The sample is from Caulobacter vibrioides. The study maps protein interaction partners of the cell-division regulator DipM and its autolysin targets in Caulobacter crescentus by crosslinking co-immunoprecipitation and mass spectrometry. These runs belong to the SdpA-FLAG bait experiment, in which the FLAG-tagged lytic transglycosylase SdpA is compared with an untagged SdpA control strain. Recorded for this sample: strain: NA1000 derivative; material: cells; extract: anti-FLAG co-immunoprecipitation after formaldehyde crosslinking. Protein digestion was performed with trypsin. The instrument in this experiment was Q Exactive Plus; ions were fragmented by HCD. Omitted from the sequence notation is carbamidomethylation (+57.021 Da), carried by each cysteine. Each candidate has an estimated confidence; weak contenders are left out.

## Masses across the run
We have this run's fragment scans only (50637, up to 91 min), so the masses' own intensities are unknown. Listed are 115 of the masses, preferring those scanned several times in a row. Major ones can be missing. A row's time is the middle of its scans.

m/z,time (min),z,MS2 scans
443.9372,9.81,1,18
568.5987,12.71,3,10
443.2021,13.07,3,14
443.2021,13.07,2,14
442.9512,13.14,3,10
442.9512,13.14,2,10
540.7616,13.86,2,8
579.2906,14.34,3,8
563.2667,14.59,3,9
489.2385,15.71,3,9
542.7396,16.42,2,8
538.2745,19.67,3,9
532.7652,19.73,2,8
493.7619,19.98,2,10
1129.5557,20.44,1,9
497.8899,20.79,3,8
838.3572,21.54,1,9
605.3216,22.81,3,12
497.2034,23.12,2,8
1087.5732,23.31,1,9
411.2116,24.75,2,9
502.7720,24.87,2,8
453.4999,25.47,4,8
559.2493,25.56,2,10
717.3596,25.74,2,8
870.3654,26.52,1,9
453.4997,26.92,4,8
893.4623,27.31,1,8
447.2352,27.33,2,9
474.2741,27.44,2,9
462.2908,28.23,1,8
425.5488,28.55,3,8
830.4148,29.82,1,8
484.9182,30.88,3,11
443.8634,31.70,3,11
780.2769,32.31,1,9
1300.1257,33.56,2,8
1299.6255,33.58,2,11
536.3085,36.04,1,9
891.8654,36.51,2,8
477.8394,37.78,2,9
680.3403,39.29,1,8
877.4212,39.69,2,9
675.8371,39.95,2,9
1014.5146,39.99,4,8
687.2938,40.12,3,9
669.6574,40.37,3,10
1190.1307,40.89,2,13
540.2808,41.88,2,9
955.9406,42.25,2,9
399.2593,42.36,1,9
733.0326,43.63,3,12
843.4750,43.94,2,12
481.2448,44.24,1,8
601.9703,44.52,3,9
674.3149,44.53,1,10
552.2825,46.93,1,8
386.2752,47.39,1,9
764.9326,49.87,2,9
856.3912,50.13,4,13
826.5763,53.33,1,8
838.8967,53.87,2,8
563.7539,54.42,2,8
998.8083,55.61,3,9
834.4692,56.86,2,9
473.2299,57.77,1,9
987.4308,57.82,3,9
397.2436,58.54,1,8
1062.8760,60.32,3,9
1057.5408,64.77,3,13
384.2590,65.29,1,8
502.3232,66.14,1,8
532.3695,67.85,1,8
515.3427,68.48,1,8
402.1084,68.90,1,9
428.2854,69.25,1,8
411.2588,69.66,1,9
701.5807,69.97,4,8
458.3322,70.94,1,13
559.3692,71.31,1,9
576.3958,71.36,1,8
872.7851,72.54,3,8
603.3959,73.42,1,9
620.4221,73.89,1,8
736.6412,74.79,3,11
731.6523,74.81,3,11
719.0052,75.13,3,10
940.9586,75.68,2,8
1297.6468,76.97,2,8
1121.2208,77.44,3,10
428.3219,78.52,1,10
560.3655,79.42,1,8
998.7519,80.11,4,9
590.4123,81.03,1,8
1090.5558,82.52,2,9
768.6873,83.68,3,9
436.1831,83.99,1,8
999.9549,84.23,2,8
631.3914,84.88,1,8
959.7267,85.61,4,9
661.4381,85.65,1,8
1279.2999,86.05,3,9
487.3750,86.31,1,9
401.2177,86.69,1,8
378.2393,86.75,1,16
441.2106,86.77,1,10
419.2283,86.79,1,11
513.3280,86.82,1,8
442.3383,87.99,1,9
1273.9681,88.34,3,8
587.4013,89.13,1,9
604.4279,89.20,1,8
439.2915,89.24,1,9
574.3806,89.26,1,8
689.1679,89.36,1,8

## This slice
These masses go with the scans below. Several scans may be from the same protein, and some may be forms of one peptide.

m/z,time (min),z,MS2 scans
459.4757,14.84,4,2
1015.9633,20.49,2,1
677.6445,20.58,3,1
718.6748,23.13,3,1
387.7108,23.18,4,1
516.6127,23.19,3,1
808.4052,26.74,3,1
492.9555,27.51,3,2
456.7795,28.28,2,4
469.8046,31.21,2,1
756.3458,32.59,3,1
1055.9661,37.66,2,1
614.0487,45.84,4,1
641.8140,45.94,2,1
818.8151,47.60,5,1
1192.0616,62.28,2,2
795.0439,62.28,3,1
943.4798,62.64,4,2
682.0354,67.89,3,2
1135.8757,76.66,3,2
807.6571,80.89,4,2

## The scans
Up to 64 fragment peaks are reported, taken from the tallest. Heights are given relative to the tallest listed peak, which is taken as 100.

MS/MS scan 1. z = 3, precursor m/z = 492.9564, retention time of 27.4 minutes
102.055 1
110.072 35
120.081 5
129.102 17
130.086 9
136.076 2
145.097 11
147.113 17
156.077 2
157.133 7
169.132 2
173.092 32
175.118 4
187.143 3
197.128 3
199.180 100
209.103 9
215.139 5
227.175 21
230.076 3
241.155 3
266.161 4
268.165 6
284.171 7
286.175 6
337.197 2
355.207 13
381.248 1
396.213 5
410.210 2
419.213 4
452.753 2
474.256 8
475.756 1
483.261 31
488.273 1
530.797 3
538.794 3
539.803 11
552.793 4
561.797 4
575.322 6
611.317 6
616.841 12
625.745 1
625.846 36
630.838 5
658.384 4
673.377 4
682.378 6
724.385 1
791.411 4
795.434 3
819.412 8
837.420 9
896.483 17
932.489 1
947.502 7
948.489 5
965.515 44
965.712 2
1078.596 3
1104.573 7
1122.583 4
Plausible peptides:
1. LITAIPERIDAHK, 0.99
Matched peaks: 102.055 [imm. E], 110.072 [imm. H], 129.102 [y1-H2O], 130.086 [y1-NH3], 145.097 [internal TA-CO], 147.113 [y1], 173.092 [internal TA], 187.143 [internal IT-CO], 197.128 [internal IT-H2O], 199.180 [a2], 209.103 [internal AH], 215.139 [internal IT], 227.175 [b2], 266.161 [y2-H2O], 268.165 [internal ITA-H2O], 284.171 [y2], 286.175 [internal ITA], 337.197 [y3-H2O], 355.207 [y3], 381.248 [b4-H2O], 474.256 [y8-H2O++], 483.261 [y8++], 530.797 [y9-H2O++], 539.803 [y9++], 575.322 [y10++], 611.317 [internal PERID], 616.841 [y11-H2O++], 625.846 [y11++], 673.377 [y12-H2O++], 947.502 [y8-H2O], 948.489 [y8-NH3], 965.515 [y8], 1078.596 [y9]

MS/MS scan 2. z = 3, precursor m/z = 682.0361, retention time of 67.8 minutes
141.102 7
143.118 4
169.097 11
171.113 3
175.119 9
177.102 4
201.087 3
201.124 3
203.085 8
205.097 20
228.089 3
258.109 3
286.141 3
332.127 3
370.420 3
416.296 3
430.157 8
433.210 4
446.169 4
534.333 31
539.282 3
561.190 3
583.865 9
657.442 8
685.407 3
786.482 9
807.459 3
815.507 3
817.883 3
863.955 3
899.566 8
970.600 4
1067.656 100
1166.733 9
Plausible peptides:
1. FGLDGGEAMVPALEQIIKR, 0.99
Matched peaks: 141.102 [internal PA-CO], 143.118 [internal GL-CO], 169.097 [internal PA], 171.113 [internal GL], 175.119 [y1], 177.102 [a2], 201.087 [internal EA], 203.085 [internal AM], 205.097 [b2], 258.109 [internal EQ], 286.141 [internal GLD], 332.127 [internal EAM], 416.296 [y3], 433.210 [b4], 534.333 [y9++], 539.282 [internal PALEQ], 583.865 [y10++], 657.442 [y5], 786.482 [y6], 863.955 [y16++], 899.566 [y7], 970.600 [y8], 1067.656 [y9], 1166.733 [y10]

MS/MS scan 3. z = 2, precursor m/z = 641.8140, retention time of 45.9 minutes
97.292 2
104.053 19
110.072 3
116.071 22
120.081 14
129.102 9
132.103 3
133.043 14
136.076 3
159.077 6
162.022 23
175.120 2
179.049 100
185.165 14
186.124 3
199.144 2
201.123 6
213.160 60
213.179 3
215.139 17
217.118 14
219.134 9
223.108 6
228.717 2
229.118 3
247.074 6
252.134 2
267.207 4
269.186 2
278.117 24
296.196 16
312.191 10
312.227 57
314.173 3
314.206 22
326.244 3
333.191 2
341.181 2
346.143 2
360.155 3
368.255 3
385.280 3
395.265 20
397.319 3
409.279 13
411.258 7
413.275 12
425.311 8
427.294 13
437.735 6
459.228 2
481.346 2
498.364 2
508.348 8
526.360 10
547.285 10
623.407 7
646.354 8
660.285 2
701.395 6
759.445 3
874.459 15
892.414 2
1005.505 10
Plausible peptides:
1. FGKDVVIDMVC, 0.99
Matched peaks: 104.053 [imm. M], 120.081 [imm. F], 133.043 [imm. C(cam)], 179.049 [y1], 278.117 [y2], 312.227 [internal VVI], 314.173 [internal DVV], 333.191 [b3], 346.143 [internal DMV], 360.155 [internal IDM], 437.735 [b8++], 459.228 [internal VIDM], 547.285 [b5], 646.354 [b6], 759.445 [b7], 874.459 [b8], 1005.505 [b9]

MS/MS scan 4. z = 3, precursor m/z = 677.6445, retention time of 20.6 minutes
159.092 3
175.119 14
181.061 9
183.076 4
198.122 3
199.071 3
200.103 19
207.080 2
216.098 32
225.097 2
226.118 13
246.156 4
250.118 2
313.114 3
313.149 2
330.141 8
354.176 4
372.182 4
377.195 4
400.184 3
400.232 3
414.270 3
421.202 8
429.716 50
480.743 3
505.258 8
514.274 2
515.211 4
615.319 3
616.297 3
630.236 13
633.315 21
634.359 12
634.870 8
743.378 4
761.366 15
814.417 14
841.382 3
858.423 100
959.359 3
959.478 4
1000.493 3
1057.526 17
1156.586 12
Plausible peptides:
1. SQNPTSNDDLTPQQQMAR, 0.99
Matched peaks: 175.119 [y1], 198.122 [internal PQ-CO], 199.071 [b2-NH3], 216.098 [b2], 226.118 [internal PQ], 246.156 [y2], 313.114 [b3-NH3], 313.149 [internal NPT], 330.141 [b3], 354.176 [internal PQQ], 377.195 [y3], 400.184 [internal NPTS], 421.202 [y7-NH3++], 429.716 [y7++], 505.258 [y4], 515.211 [internal PTSND], 616.297 [y5-NH3], 630.236 [internal PTSNDD], 633.315 [y5], 761.366 [y6], 858.423 [y7], 959.359 [b9], 959.478 [y8]

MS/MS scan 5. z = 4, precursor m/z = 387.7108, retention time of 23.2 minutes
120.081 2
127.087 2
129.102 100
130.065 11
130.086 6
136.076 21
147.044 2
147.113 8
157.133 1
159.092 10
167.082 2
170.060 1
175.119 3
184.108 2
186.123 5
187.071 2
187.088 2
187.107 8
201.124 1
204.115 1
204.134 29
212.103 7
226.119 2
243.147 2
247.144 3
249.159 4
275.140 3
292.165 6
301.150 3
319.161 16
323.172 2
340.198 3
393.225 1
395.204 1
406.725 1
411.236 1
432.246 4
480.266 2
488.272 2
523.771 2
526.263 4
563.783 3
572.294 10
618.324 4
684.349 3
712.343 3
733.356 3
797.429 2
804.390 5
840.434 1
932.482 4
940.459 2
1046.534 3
Plausible peptides:
1. IYKPNKADWLDGK, 0.99
Matched peaks: 129.102 [y1-H2O], 130.086 [y1-NH3], 136.076 [imm. Y], 147.113 [y1], 159.092 [imm. W], 184.108 [internal PN-CO], 186.123 [y2-H2O], 187.071 [internal AD], 187.107 [y2-NH3], 204.134 [y2], 212.103 [internal PN], 243.147 [internal NK], 249.159 [a2], 292.165 [internal YK], 301.150 [y3-H2O], 319.161 [y3], 340.198 [internal KPN], 411.236 [internal PNKA], 432.246 [y4], 523.771 [y9++], 526.263 [internal PNKAD], 563.783 [y10-NH3++], 572.294 [y10++], 618.324 [y5], 712.343 [internal PNKADW], 733.356 [y6], 804.390 [y7], 932.482 [y8], 1046.534 [y9]

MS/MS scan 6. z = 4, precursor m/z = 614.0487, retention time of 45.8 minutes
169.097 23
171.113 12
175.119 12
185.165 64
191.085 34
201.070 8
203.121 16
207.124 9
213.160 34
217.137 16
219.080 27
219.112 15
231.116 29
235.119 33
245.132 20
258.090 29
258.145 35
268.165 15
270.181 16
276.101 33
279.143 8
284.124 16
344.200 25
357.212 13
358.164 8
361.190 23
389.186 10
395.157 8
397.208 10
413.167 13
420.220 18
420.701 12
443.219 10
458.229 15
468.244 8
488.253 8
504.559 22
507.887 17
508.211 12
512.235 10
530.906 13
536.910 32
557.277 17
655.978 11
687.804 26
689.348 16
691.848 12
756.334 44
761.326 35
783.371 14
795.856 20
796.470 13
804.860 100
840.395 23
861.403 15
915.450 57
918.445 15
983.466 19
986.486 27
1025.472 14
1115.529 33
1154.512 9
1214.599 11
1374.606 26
Plausible peptides:
1. MSGLVMLLPHGYEGQGPEHSSAR, 0.99
Matched peaks: 171.113 [internal GL], 175.119 [y1], 191.085 [a2], 201.070 [b2-H2O], 203.121 [internal VM-CO], 207.124 [internal PH-CO], 217.137 [internal ML-CO], 219.080 [b2], 231.116 [internal VM], 235.119 [internal PH], 245.132 [internal ML], 258.090 [b3-H2O], 258.145 [internal SGL], 270.181 [internal GLV], 276.101 [b3], 279.143 [y5++], 284.124 [internal GPE], 344.200 [internal LVM], 357.212 [internal SGLV], 361.190 [a4], 389.186 [b4], 420.220 [y4], 420.701 [y8++], 488.253 [b5], 504.559 [y14+++], 536.910 [y15+++], 557.277 [y5], 655.978 [y18+++], 687.804 [y13++], 756.334 [y14++], 783.371 [y7], 795.856 [y15-H2O++], 804.860 [y15++], 840.395 [y8], 861.403 [y16++], 983.466 [y18++], 1025.472 [y10], 1154.512 [y11], 1374.606 [y13]
Likely interfering peptide: VLEDPAVEAPEFVHMR (3+, m/z 613.64): 213.160 [b2], 443.219 [y3], 915.450 [y7], 986.486 [y8], 1115.529 [y9], 1214.599 [y10]

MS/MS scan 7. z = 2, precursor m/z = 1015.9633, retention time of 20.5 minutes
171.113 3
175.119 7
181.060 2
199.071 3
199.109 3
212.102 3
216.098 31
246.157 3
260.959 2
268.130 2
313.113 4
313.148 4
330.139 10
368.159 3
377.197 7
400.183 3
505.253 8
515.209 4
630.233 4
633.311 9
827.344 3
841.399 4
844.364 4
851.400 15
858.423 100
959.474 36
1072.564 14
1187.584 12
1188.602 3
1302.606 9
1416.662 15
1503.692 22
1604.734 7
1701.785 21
Same neutral mass as scan 4, at another charge and at about the same time. The peaks in common include that scan's b3, y1, y2, y3, y4, y5, y7 and y8.
Plausible peptides:
1. SQNPTSNDDLTPQQQMAR, 0.99
Matched peaks: 171.113 [internal PT-CO], 175.119 [y1], 199.071 [b2-NH3], 199.109 [internal PT], 212.102 [internal NP], 216.098 [b2], 246.157 [y2], 313.113 [b3-NH3], 330.139 [b3], 377.197 [y3], 400.183 [internal NPTS], 505.253 [y4], 515.209 [internal PTSND], 630.233 [internal PTSNDD], 633.311 [y5], 841.399 [y7-NH3], 851.400 [y15++], 858.423 [y7], 959.474 [y8], 1072.564 [y9], 1187.584 [y10], 1302.606 [y11], 1416.662 [y12], 1503.692 [y13], 1604.734 [y14], 1701.785 [y15]

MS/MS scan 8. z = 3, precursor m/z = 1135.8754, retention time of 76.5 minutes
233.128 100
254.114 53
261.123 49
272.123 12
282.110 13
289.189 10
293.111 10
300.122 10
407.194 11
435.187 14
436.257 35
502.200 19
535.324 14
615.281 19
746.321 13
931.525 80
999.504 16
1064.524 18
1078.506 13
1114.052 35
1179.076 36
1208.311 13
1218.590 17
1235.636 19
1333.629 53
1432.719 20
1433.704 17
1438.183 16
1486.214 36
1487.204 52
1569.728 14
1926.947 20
Plausible peptides:
1. SSPYPSDMALMVEAPIFHVN[Deamidated]GDDPEAVVFAAK, 0.90
Matched peaks: 233.128 [internal PY-CO], 254.114 [b3-H2O], 261.123 [internal PY], 272.123 [b3], 282.110 [internal PSD-H2O], 289.189 [y3], 300.122 [internal PSD], 407.194 [a4], 435.187 [b4], 436.257 [y4], 502.200 [internal PSDMA], 535.324 [y5], 615.281 [internal PSDMAL], 931.525 [y9], 999.504 [y19++], 1179.076 [y22++], 1218.590 [y12], 1235.636 [y23++], 1333.629 [y13], 1432.719 [y14], 1486.214 [y28++], 1569.728 [y15], 1926.947 [y18]

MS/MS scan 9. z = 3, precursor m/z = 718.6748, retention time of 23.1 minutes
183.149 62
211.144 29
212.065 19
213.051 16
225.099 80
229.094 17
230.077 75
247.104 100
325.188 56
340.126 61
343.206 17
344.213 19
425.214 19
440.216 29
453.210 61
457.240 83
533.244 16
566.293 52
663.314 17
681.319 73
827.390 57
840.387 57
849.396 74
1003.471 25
Plausible peptides:
1. HSDIIDQKTEEHYTPLNN, 0.90
Matched peaks: 183.149 [internal PL-CO], 211.144 [internal PL], 225.099 [b2], 229.094 [y2-H2O], 230.077 [y2-NH3], 247.104 [y2], 325.188 [internal PLN], 340.126 [b3], 425.214 [a4], 440.216 [y4-NH3], 453.210 [b4], 457.240 [y4], 566.293 [b5], 663.314 [b6-H2O], 681.319 [b6], 849.396 [b14++]

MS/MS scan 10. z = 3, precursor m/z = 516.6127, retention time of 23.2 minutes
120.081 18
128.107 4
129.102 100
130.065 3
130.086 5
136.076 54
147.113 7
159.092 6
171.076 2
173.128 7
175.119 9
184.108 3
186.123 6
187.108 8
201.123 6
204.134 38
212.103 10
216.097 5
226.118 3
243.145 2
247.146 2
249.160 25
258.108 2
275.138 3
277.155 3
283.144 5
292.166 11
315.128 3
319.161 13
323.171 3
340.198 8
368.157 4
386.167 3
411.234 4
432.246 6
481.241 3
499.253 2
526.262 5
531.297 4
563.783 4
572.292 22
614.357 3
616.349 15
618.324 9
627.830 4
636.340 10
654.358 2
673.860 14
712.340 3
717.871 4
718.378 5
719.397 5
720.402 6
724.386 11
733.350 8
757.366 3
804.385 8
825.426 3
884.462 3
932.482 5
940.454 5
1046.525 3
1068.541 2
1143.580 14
Same neutral mass as scan 5, in a different charge state and at about the same time. Recurring here: that scan's y3, y4, y5, y6, y7, y8, y9 and y10++.
Plausible peptides:
1. IYKPNKADWLDGK, 0.99
Matched peaks: 129.102 [y1-H2O], 130.086 [y1-NH3], 136.076 [imm. Y], 147.113 [y1], 159.092 [imm. W], 184.108 [internal PN-CO], 186.123 [y2-H2O], 187.108 [y2-NH3], 204.134 [y2], 212.103 [internal PN], 243.145 [b4-NH3++], 249.160 [a2], 277.155 [b2], 292.166 [internal YK], 319.161 [y3], 340.198 [internal KPN], 411.234 [internal PNKA], 432.246 [y4], 526.262 [internal PNKAD], 563.783 [y10-NH3++], 572.292 [y10++], 616.349 [b5], 618.324 [y5], 627.830 [y11-NH3++], 636.340 [y11++], 712.340 [internal PNKADW], 717.871 [y12++], 718.378 [y12++ 13C], 733.350 [y6], 804.385 [y7], 932.482 [y8], 1046.525 [y9], 1143.580 [y10]

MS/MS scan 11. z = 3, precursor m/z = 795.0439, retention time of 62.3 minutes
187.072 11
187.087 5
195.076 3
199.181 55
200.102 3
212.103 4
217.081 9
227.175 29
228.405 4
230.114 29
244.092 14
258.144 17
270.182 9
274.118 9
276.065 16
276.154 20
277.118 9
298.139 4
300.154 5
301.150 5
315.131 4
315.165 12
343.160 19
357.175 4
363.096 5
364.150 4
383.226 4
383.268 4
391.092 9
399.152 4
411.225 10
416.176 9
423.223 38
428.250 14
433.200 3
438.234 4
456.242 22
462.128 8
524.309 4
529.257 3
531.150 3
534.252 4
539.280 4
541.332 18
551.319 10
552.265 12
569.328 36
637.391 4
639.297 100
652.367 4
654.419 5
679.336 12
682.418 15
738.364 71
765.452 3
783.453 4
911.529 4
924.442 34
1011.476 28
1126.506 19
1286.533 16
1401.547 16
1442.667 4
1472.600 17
Plausible peptides:
1. LIGEGVITQADCDSWVSEFEK, 0.99
Matched peaks: 187.072 [internal GE], 199.181 [a2], 200.102 [internal QA], 212.103 [internal TQ-H2O], 217.081 [internal SE], 227.175 [b2], 230.114 [internal TQ], 244.092 [internal GEG], 258.144 [y2-H2O], 270.182 [internal GVI], 274.118 [internal SW], 276.065 [internal DC], 276.154 [y2], 277.118 [internal EF], 300.154 [internal IGE], 301.150 [internal TQA], 315.131 [internal QAD], 343.160 [internal GEGV], 357.175 [internal IGEG], 363.096 [internal CDS], 364.150 [internal SEF], 391.092 [internal DCD], 416.176 [internal TQAD], 423.223 [y3], 462.128 [internal ADCD], 534.252 [y4-H2O], 541.332 [a6], 551.319 [b6-H2O], 552.265 [y4], 569.328 [b6], 639.297 [y5], 654.419 [a7], 682.418 [b7], 738.364 [y6], 765.452 [b8-H2O], 783.453 [b8], 924.442 [y7], 1011.476 [y8], 1126.506 [y9], 1286.533 [y10], 1401.547 [y11], 1472.600 [y12]

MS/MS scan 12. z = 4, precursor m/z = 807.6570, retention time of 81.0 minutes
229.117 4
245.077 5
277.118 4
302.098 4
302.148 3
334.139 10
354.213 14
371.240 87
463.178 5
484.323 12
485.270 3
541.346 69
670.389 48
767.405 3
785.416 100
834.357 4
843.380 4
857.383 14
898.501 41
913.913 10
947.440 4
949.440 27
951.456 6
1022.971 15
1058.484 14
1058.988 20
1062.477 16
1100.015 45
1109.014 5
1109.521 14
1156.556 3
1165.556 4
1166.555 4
Plausible peptides:
1. DAFEKGEGIDWGAAEHLAFATLLDEGIPVR, 0.99
Matched peaks: 229.117 [internal ID], 245.077 [internal DE], 277.118 [internal FE], 302.098 [internal DEG], 334.139 [b3], 354.213 [y3-NH3], 371.240 [y3], 463.178 [b4], 484.323 [y4], 541.346 [y5], 670.389 [y6], 767.405 [y7-H2O], 785.416 [y7], 834.357 [b8], 857.383 [b16++], 898.501 [y8], 913.913 [b17++], 947.440 [b9], 949.440 [b18++], 1022.971 [b19++], 1058.484 [b20++], 1058.988 [b20++ 13C], 1062.477 [b10], 1100.015 [b21-H2O++], 1109.014 [b21++], 1156.556 [b22-H2O++], 1165.556 [b22++]

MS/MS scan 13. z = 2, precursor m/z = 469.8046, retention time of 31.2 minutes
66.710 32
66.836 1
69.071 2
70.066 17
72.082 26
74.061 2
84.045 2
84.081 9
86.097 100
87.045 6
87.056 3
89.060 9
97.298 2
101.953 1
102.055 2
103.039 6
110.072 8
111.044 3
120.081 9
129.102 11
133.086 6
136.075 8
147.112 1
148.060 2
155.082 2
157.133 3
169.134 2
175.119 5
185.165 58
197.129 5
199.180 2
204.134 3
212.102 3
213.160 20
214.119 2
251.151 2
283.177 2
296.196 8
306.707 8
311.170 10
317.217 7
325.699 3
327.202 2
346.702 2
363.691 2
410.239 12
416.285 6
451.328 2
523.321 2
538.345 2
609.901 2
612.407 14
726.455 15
Plausible peptides:
1. IVNPVVIGK, 0.99
Matched peaks: 70.066 [imm. P], 72.082 [imm. V], 84.081 [imm. K-NH3], 86.097 [imm. L/I], 87.056 [imm. N], 129.102 [y1-H2O], 147.112 [y1], 169.134 [internal PV-CO], 185.165 [a2], 197.129 [internal PV], 204.134 [y2], 212.102 [internal NP], 213.160 [b2], 214.119 [internal VN], 296.196 [internal PVV], 306.707 [y6++], 311.170 [internal VNP], 317.217 [y3], 327.202 [b3], 410.239 [internal VNPV], 416.285 [y4], 523.321 [b5], 612.407 [y6], 726.455 [y7]

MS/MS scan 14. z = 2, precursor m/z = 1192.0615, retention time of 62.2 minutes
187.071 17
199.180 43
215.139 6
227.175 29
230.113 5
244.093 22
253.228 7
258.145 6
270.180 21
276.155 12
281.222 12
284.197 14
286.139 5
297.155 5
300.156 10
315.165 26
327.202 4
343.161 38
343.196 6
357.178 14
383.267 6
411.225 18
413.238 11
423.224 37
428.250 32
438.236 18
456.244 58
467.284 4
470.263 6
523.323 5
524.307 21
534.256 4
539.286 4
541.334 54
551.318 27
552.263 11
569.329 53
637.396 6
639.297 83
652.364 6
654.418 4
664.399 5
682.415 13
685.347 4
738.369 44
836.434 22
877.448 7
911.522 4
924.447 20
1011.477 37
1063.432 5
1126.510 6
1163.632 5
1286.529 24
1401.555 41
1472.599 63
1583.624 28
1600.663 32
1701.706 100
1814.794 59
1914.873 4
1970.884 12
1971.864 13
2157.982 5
The same neutral mass as scan 11, at another charge and at about the same time. Recurring here: scan 11's y5, y6, y7, y8, y9, y10, y11 and y12.
Plausible peptides:
1. LIGEGVITQADCDSWVSEFEK, 0.99
Matched peaks: 187.071 [internal GE], 199.180 [a2], 215.139 [internal IT], 227.175 [b2], 230.113 [internal TQ], 244.093 [internal GEG], 258.145 [y2-H2O], 270.180 [internal GVI], 276.155 [y2], 284.197 [b3], 286.139 [internal EGV], 300.156 [internal IGE], 343.161 [internal GEGV], 343.196 [internal ITQ], 357.178 [internal IGEG], 413.238 [b4], 423.224 [y3], 470.263 [b5], 534.256 [y4-H2O], 541.334 [a6], 551.318 [b6-H2O], 552.263 [y4], 569.329 [b6], 639.297 [y5], 654.418 [a7], 664.399 [b7-H2O], 682.415 [b7], 738.369 [y6], 911.522 [b9], 924.447 [y7], 1011.477 [y8], 1126.510 [y9], 1286.529 [y10], 1401.555 [y11], 1472.599 [y12], 1583.624 [y13-NH3], 1600.663 [y13], 1701.706 [y14], 1814.794 [y15], 1970.884 [y17]

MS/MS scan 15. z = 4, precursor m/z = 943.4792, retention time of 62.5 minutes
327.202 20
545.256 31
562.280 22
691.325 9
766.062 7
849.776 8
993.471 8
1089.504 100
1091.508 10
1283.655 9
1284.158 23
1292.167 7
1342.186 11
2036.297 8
Plausible peptides:
1. LNVLAAVMGKPYHVIFHEFQGGSSVPSDVEGSGDVK, 0.60
Matched peaks: 327.202 [b3], 545.256 [y11++], 562.280 [y6], 691.325 [y7], 1089.504 [y11], 1283.655 [b24-NH3++], 1284.158 [b24-NH3++ 13C], 1292.167 [b24++]

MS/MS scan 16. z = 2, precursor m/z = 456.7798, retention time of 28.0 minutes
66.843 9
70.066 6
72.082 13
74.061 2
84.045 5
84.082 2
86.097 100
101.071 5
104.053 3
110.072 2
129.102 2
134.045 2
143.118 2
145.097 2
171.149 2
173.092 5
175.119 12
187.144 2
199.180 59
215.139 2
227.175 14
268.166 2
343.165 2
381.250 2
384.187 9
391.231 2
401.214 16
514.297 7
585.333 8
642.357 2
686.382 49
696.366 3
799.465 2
Relative to scan 1, the neutral mass is about 564.30 Da lighter. Recurring here: that scan's b2. Moved by the same mass: scan 1's y8 to 401.214 (y3 here), y9 to 514.297 (y4 here).
Plausible peptides:
1. LITAIPER, 0.90
2. ILTALPER, 0.10
The sequence fits with Ile and with Leu.
Matched peaks for the leading candidate: 70.066 [imm. P], 74.061 [imm. T], 84.045 [imm. E-H2O], 86.097 [imm. L/I], 145.097 [internal TA-CO], 173.092 [internal TA], 175.119 [y1], 187.144 [internal IT-CO], 199.180 [a2], 215.139 [internal IT], 227.175 [b2], 381.250 [b4-H2O], 384.187 [y3-NH3], 391.231 [y7-H2O++], 401.214 [y3], 514.297 [y4], 585.333 [y5], 686.382 [y6], 799.465 [y7]

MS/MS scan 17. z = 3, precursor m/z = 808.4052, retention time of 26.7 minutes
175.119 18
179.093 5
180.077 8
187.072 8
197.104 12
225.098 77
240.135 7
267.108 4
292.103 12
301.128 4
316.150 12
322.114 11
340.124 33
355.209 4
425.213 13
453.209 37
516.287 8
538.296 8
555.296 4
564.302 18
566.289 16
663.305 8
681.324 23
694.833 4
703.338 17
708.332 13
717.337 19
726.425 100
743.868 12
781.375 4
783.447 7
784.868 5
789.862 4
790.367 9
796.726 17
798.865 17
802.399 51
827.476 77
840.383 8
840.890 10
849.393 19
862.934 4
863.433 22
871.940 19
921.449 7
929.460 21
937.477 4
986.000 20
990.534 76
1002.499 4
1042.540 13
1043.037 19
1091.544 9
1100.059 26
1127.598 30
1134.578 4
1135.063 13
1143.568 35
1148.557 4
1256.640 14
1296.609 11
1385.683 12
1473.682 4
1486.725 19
Against scan 9, this peptide measures about 269.19 Da heavier. Shared peaks include that scan's b2, b3, b4, b5, b6 and b14++. Moved by the same mass: scan 9's y2 to 516.287 (y4 here), y4 to 726.425 (y6 here).
Plausible peptides:
1. HSDIIDQKTEEHYTPLNNIR, 0.99
Matched peaks: 175.119 [y1], 197.104 [a2], 225.098 [b2], 267.108 [internal EH], 301.128 [internal HY], 316.150 [internal SDI], 322.114 [b3-H2O], 340.124 [b3], 355.209 [y6-NH3++], 425.213 [a4], 453.209 [b4], 516.287 [y4], 538.296 [a5], 555.296 [y9-H2O++], 564.302 [y9++], 566.289 [b5], 663.305 [b6-H2O], 681.324 [b6], 708.332 [b12-H2O++], 717.337 [b12++], 726.425 [y6], 743.868 [y12++], 789.862 [b13-H2O++], 798.865 [b13++], 802.399 [precursor-H2O+++], 827.476 [y7], 840.383 [b14-H2O++], 840.890 [b14-NH3++], 849.393 [b14++], 862.934 [y14-H2O++], 863.433 [y14-NH3++], 871.940 [y14++], 929.460 [y15++], 937.477 [b8], 986.000 [y16++], 990.534 [y8], 1042.540 [y17++], 1043.037 [y17++ 13C], 1091.544 [y18-NH3++], 1100.059 [y18++], 1127.598 [y9], 1134.578 [y19-H2O++], 1135.063 [y19-NH3++], 1143.568 [y19++], 1256.640 [y10], 1296.609 [b11], 1385.683 [y11], 1486.725 [y12]

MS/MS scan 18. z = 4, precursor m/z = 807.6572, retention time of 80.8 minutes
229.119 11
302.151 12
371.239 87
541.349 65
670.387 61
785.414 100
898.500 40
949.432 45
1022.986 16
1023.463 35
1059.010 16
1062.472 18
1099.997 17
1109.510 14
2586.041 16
The same precursor as scan 12 and at about the same time. Shared peaks include that scan's b10, b18++, y3, y5, y6, y7 and y8.
Plausible peptides:
1. DAFEKGEGIDWGAAEHLAFATLLDEGIPVR, 0.90
Matched peaks: 229.119 [internal ID], 371.239 [y3], 541.349 [y5], 670.387 [y6], 785.414 [y7], 898.500 [y8], 949.432 [b18++], 1062.472 [b10]

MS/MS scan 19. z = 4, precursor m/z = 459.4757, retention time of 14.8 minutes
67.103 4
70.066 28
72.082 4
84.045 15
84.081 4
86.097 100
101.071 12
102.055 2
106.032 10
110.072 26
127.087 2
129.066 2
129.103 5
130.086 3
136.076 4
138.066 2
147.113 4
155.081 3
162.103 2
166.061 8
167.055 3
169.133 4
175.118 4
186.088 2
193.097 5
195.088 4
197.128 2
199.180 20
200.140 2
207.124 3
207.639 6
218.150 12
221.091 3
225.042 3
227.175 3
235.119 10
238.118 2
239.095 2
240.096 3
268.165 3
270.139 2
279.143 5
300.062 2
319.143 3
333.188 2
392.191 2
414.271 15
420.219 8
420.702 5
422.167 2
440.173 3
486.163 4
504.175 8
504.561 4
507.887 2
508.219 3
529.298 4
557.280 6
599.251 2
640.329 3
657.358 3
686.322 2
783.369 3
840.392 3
Compared with scan 6, this peptide measures about 618.29 Da lighter. Shared peaks include that scan's y1, y4, y5, y5++, y7, y8, y8++ and y14+++.
Plausible peptides:
1. LLPHGYEGQGPEHSSAR, 0.98
Matched peaks: 70.066 [imm. P], 84.045 [imm. E-H2O], 86.097 [imm. L/I], 101.071 [imm. Q], 102.055 [imm. E], 110.072 [imm. H], 127.087 [internal GP-CO], 136.076 [imm. Y], 155.081 [internal GP], 175.118 [y1], 186.088 [internal GQ], 193.097 [internal GY-CO], 195.088 [internal HG], 199.180 [a2], 207.124 [internal PH-CO], 221.091 [internal GY], 227.175 [b2], 235.119 [internal PH], 270.139 [y5-H2O++], 279.143 [y5++], 333.188 [y3], 392.191 [y7++], 420.219 [y4], 420.702 [y8++], 504.561 [y14+++], 557.280 [y5], 686.322 [y6], 783.369 [y7], 840.392 [y8]

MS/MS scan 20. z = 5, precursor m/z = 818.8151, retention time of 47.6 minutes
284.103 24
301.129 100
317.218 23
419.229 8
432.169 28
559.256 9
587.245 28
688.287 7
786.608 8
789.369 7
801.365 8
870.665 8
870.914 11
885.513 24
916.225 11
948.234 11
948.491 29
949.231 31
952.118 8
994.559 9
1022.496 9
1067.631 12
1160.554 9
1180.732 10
Plausible peptides:
1. YHMGASSDREFDDNKVHLSLTANPSHLEIVNPVVIGK, 0.60
Matched peaks: 301.129 [b2], 317.218 [y3], 432.169 [b3], 994.559 [y19++], 1180.732 [y11]

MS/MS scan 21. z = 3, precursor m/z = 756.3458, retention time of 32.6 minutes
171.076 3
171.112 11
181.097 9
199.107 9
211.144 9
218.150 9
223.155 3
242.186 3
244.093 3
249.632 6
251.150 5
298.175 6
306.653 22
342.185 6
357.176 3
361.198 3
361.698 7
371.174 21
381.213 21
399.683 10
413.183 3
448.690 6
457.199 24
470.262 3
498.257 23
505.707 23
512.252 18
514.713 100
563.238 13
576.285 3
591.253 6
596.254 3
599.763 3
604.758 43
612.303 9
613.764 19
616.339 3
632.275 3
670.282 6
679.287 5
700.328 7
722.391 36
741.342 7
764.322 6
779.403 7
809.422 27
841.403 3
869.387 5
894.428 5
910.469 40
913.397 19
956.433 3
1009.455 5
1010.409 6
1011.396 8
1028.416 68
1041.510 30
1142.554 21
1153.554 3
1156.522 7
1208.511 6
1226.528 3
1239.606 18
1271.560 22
Plausible peptides:
1. RFGHNEGDDPTMTSPLMYAK, 0.99
Matched peaks: 171.112 [internal PT-CO], 181.097 [internal PT-H2O], 199.107 [internal PT], 211.144 [internal PL], 218.150 [y2], 244.093 [internal NE], 249.632 [b4++], 298.175 [internal SPL], 306.653 [b5++], 342.185 [internal PLM], 361.198 [b3], 361.698 [y6++], 371.174 [b6++], 381.213 [y3], 399.683 [b7++], 448.690 [b8-NH3++], 457.199 [b8++], 470.262 [a4], 498.257 [b4], 505.707 [b9-H2O++], 512.252 [y4], 514.713 [b9++], 563.238 [b10++], 576.285 [internal PLMYA], 604.758 [b11-H2O++], 612.303 [b5], 613.764 [b11++], 670.282 [b12-H2O++], 679.287 [b12++], 722.391 [y6], 741.342 [b6], 764.322 [b14-H2O++], 809.422 [y7], 869.387 [b16-H2O++], 910.469 [y8], 913.397 [b8], 1010.409 [b9-H2O], 1011.396 [b9-NH3], 1028.416 [b9], 1041.510 [y9], 1142.554 [y10], 1208.511 [b11-H2O], 1226.528 [b11], 1239.606 [y11]

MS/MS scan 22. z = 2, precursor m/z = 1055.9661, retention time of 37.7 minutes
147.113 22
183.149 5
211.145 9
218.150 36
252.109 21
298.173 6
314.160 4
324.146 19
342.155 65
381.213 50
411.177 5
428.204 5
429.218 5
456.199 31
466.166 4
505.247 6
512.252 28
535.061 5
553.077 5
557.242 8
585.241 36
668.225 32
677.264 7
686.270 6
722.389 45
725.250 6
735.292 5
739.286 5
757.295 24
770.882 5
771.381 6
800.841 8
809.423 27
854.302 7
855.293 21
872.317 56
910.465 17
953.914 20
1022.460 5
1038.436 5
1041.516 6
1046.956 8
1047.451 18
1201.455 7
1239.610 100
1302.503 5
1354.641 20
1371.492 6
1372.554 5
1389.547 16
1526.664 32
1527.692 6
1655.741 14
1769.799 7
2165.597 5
Against scan 21, the neutral mass is about 156.10 Da lighter. Recurring here: that scan's y2, y3, y4, y6, y7, y8, y9 and y11. Shifted by that mass: that scan's b4 to 342.155 (b3 here), b5 to 456.199 (b4 here), b6 to 585.241 (b5 here), b8 to 757.295 (b7 here), b9 to 872.317 (b8 here).
Plausible peptides:
1. FGHNEGDDPTMTSPLMYAK, 0.99
Matched peaks: 147.113 [y1], 183.149 [internal PL-CO], 211.145 [internal PL], 218.150 [y2], 252.109 [internal HN], 314.160 [a3], 324.146 [b3-H2O], 342.155 [b3], 381.213 [y3], 428.204 [a4], 429.218 [internal SPLM], 456.199 [b4], 505.247 [internal PLMY], 512.252 [y4], 557.242 [a5], 585.241 [b5], 686.270 [b13-H2O++], 722.389 [y6], 735.292 [b14-NH3++], 739.286 [b7-H2O], 757.295 [b7], 809.423 [y7], 854.302 [b8-H2O], 855.293 [b8-NH3], 872.317 [b8], 910.465 [y8], 953.914 [y17++], 1041.516 [y9], 1046.956 [precursor-H2O++], 1047.451 [precursor-NH3++], 1201.455 [b11], 1239.610 [y11], 1302.503 [b12], 1354.641 [y12], 1389.547 [b13], 1526.664 [y14], 1655.741 [y15]

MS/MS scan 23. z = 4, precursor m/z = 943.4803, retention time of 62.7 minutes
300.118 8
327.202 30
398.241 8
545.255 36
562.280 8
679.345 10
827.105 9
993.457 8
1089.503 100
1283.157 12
Plausible peptides:
1. LNVLAAVMGKPYHVIFHEFQGGSSVPSDVEGSGDVK, 0.60
Matched peaks: 300.118 [internal PSD], 327.202 [b3], 398.241 [internal NVLA], 545.255 [y11++], 562.280 [y6], 1089.503 [y11], 1283.157 [b24-H2O++]

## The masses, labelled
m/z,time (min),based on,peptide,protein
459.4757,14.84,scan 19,LLPHGYEGQGPEHSSAR,sucA
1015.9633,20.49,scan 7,SQNPTSNDDLTPQQQMAR,ctaG
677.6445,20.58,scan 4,SQNPTSNDDLTPQQQMAR,ctaG
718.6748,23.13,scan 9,HSDIIDQKTEEHYTPLNN,sucA
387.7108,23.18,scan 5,IYKPNKADWLDGK,sucA
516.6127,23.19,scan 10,IYKPNKADWLDGK,sucA
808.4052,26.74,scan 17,HSDIIDQKTEEHYTPLNNIR,sucA
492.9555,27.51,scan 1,LITAIPERIDAHK,sucA
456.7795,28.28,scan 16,LITAIPER,sucA
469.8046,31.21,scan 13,IVNPVVIGK,sucA
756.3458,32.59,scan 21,RFGHNEGDDPTMTSPLMYAK,sucA
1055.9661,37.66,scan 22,FGHNEGDDPTMTSPLMYAK,sucA
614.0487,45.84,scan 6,MSGLVMLLPHGYEGQGPEHSSAR,sucA
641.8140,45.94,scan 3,FGKDVVIDMVC,sucA
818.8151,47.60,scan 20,YHMGASSDREFDDNKVHLSLTANPSHLEIVNPVVIGK (uncertain),"sucA, if the peptide is right"
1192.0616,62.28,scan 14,LIGEGVITQADCDSWVSEFEK,sucA
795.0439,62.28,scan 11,LIGEGVITQADCDSWVSEFEK,sucA
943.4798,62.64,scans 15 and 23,LNVLAAVMGKPYHVIFHEFQGGSSVPSDVEGSGDVK (uncertain),"sucA, if the peptide is right"
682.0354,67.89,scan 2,FGLDGGEAMVPALEQIIKR,sucA
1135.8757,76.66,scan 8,SSPYPSDMALMVEAPIFHVN[Deamidated]GDDPEAVVFAAK,sucA
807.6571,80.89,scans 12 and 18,DAFEKGEGIDWGAAEHLAFATLLDEGIPVR,sucA

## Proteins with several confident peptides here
- Scans 1, 2, 3, 5, 6, 8, 9, 10, 11, 12, 13, 14, 16, 17, 18, 19, 21 and 22: 15 peptides of 2-oxoglutarate dehydrogenase E1 component (sucA, A0A0H3C4B5). These scans cover residues 260-278, 361-369, 443-474, 483-493, 496-515, 530-550, 561-573, 602-614, 625-654, 669-688 and 753-775 of its 987 residues. Scans 15, 20 and 23 may belong here too.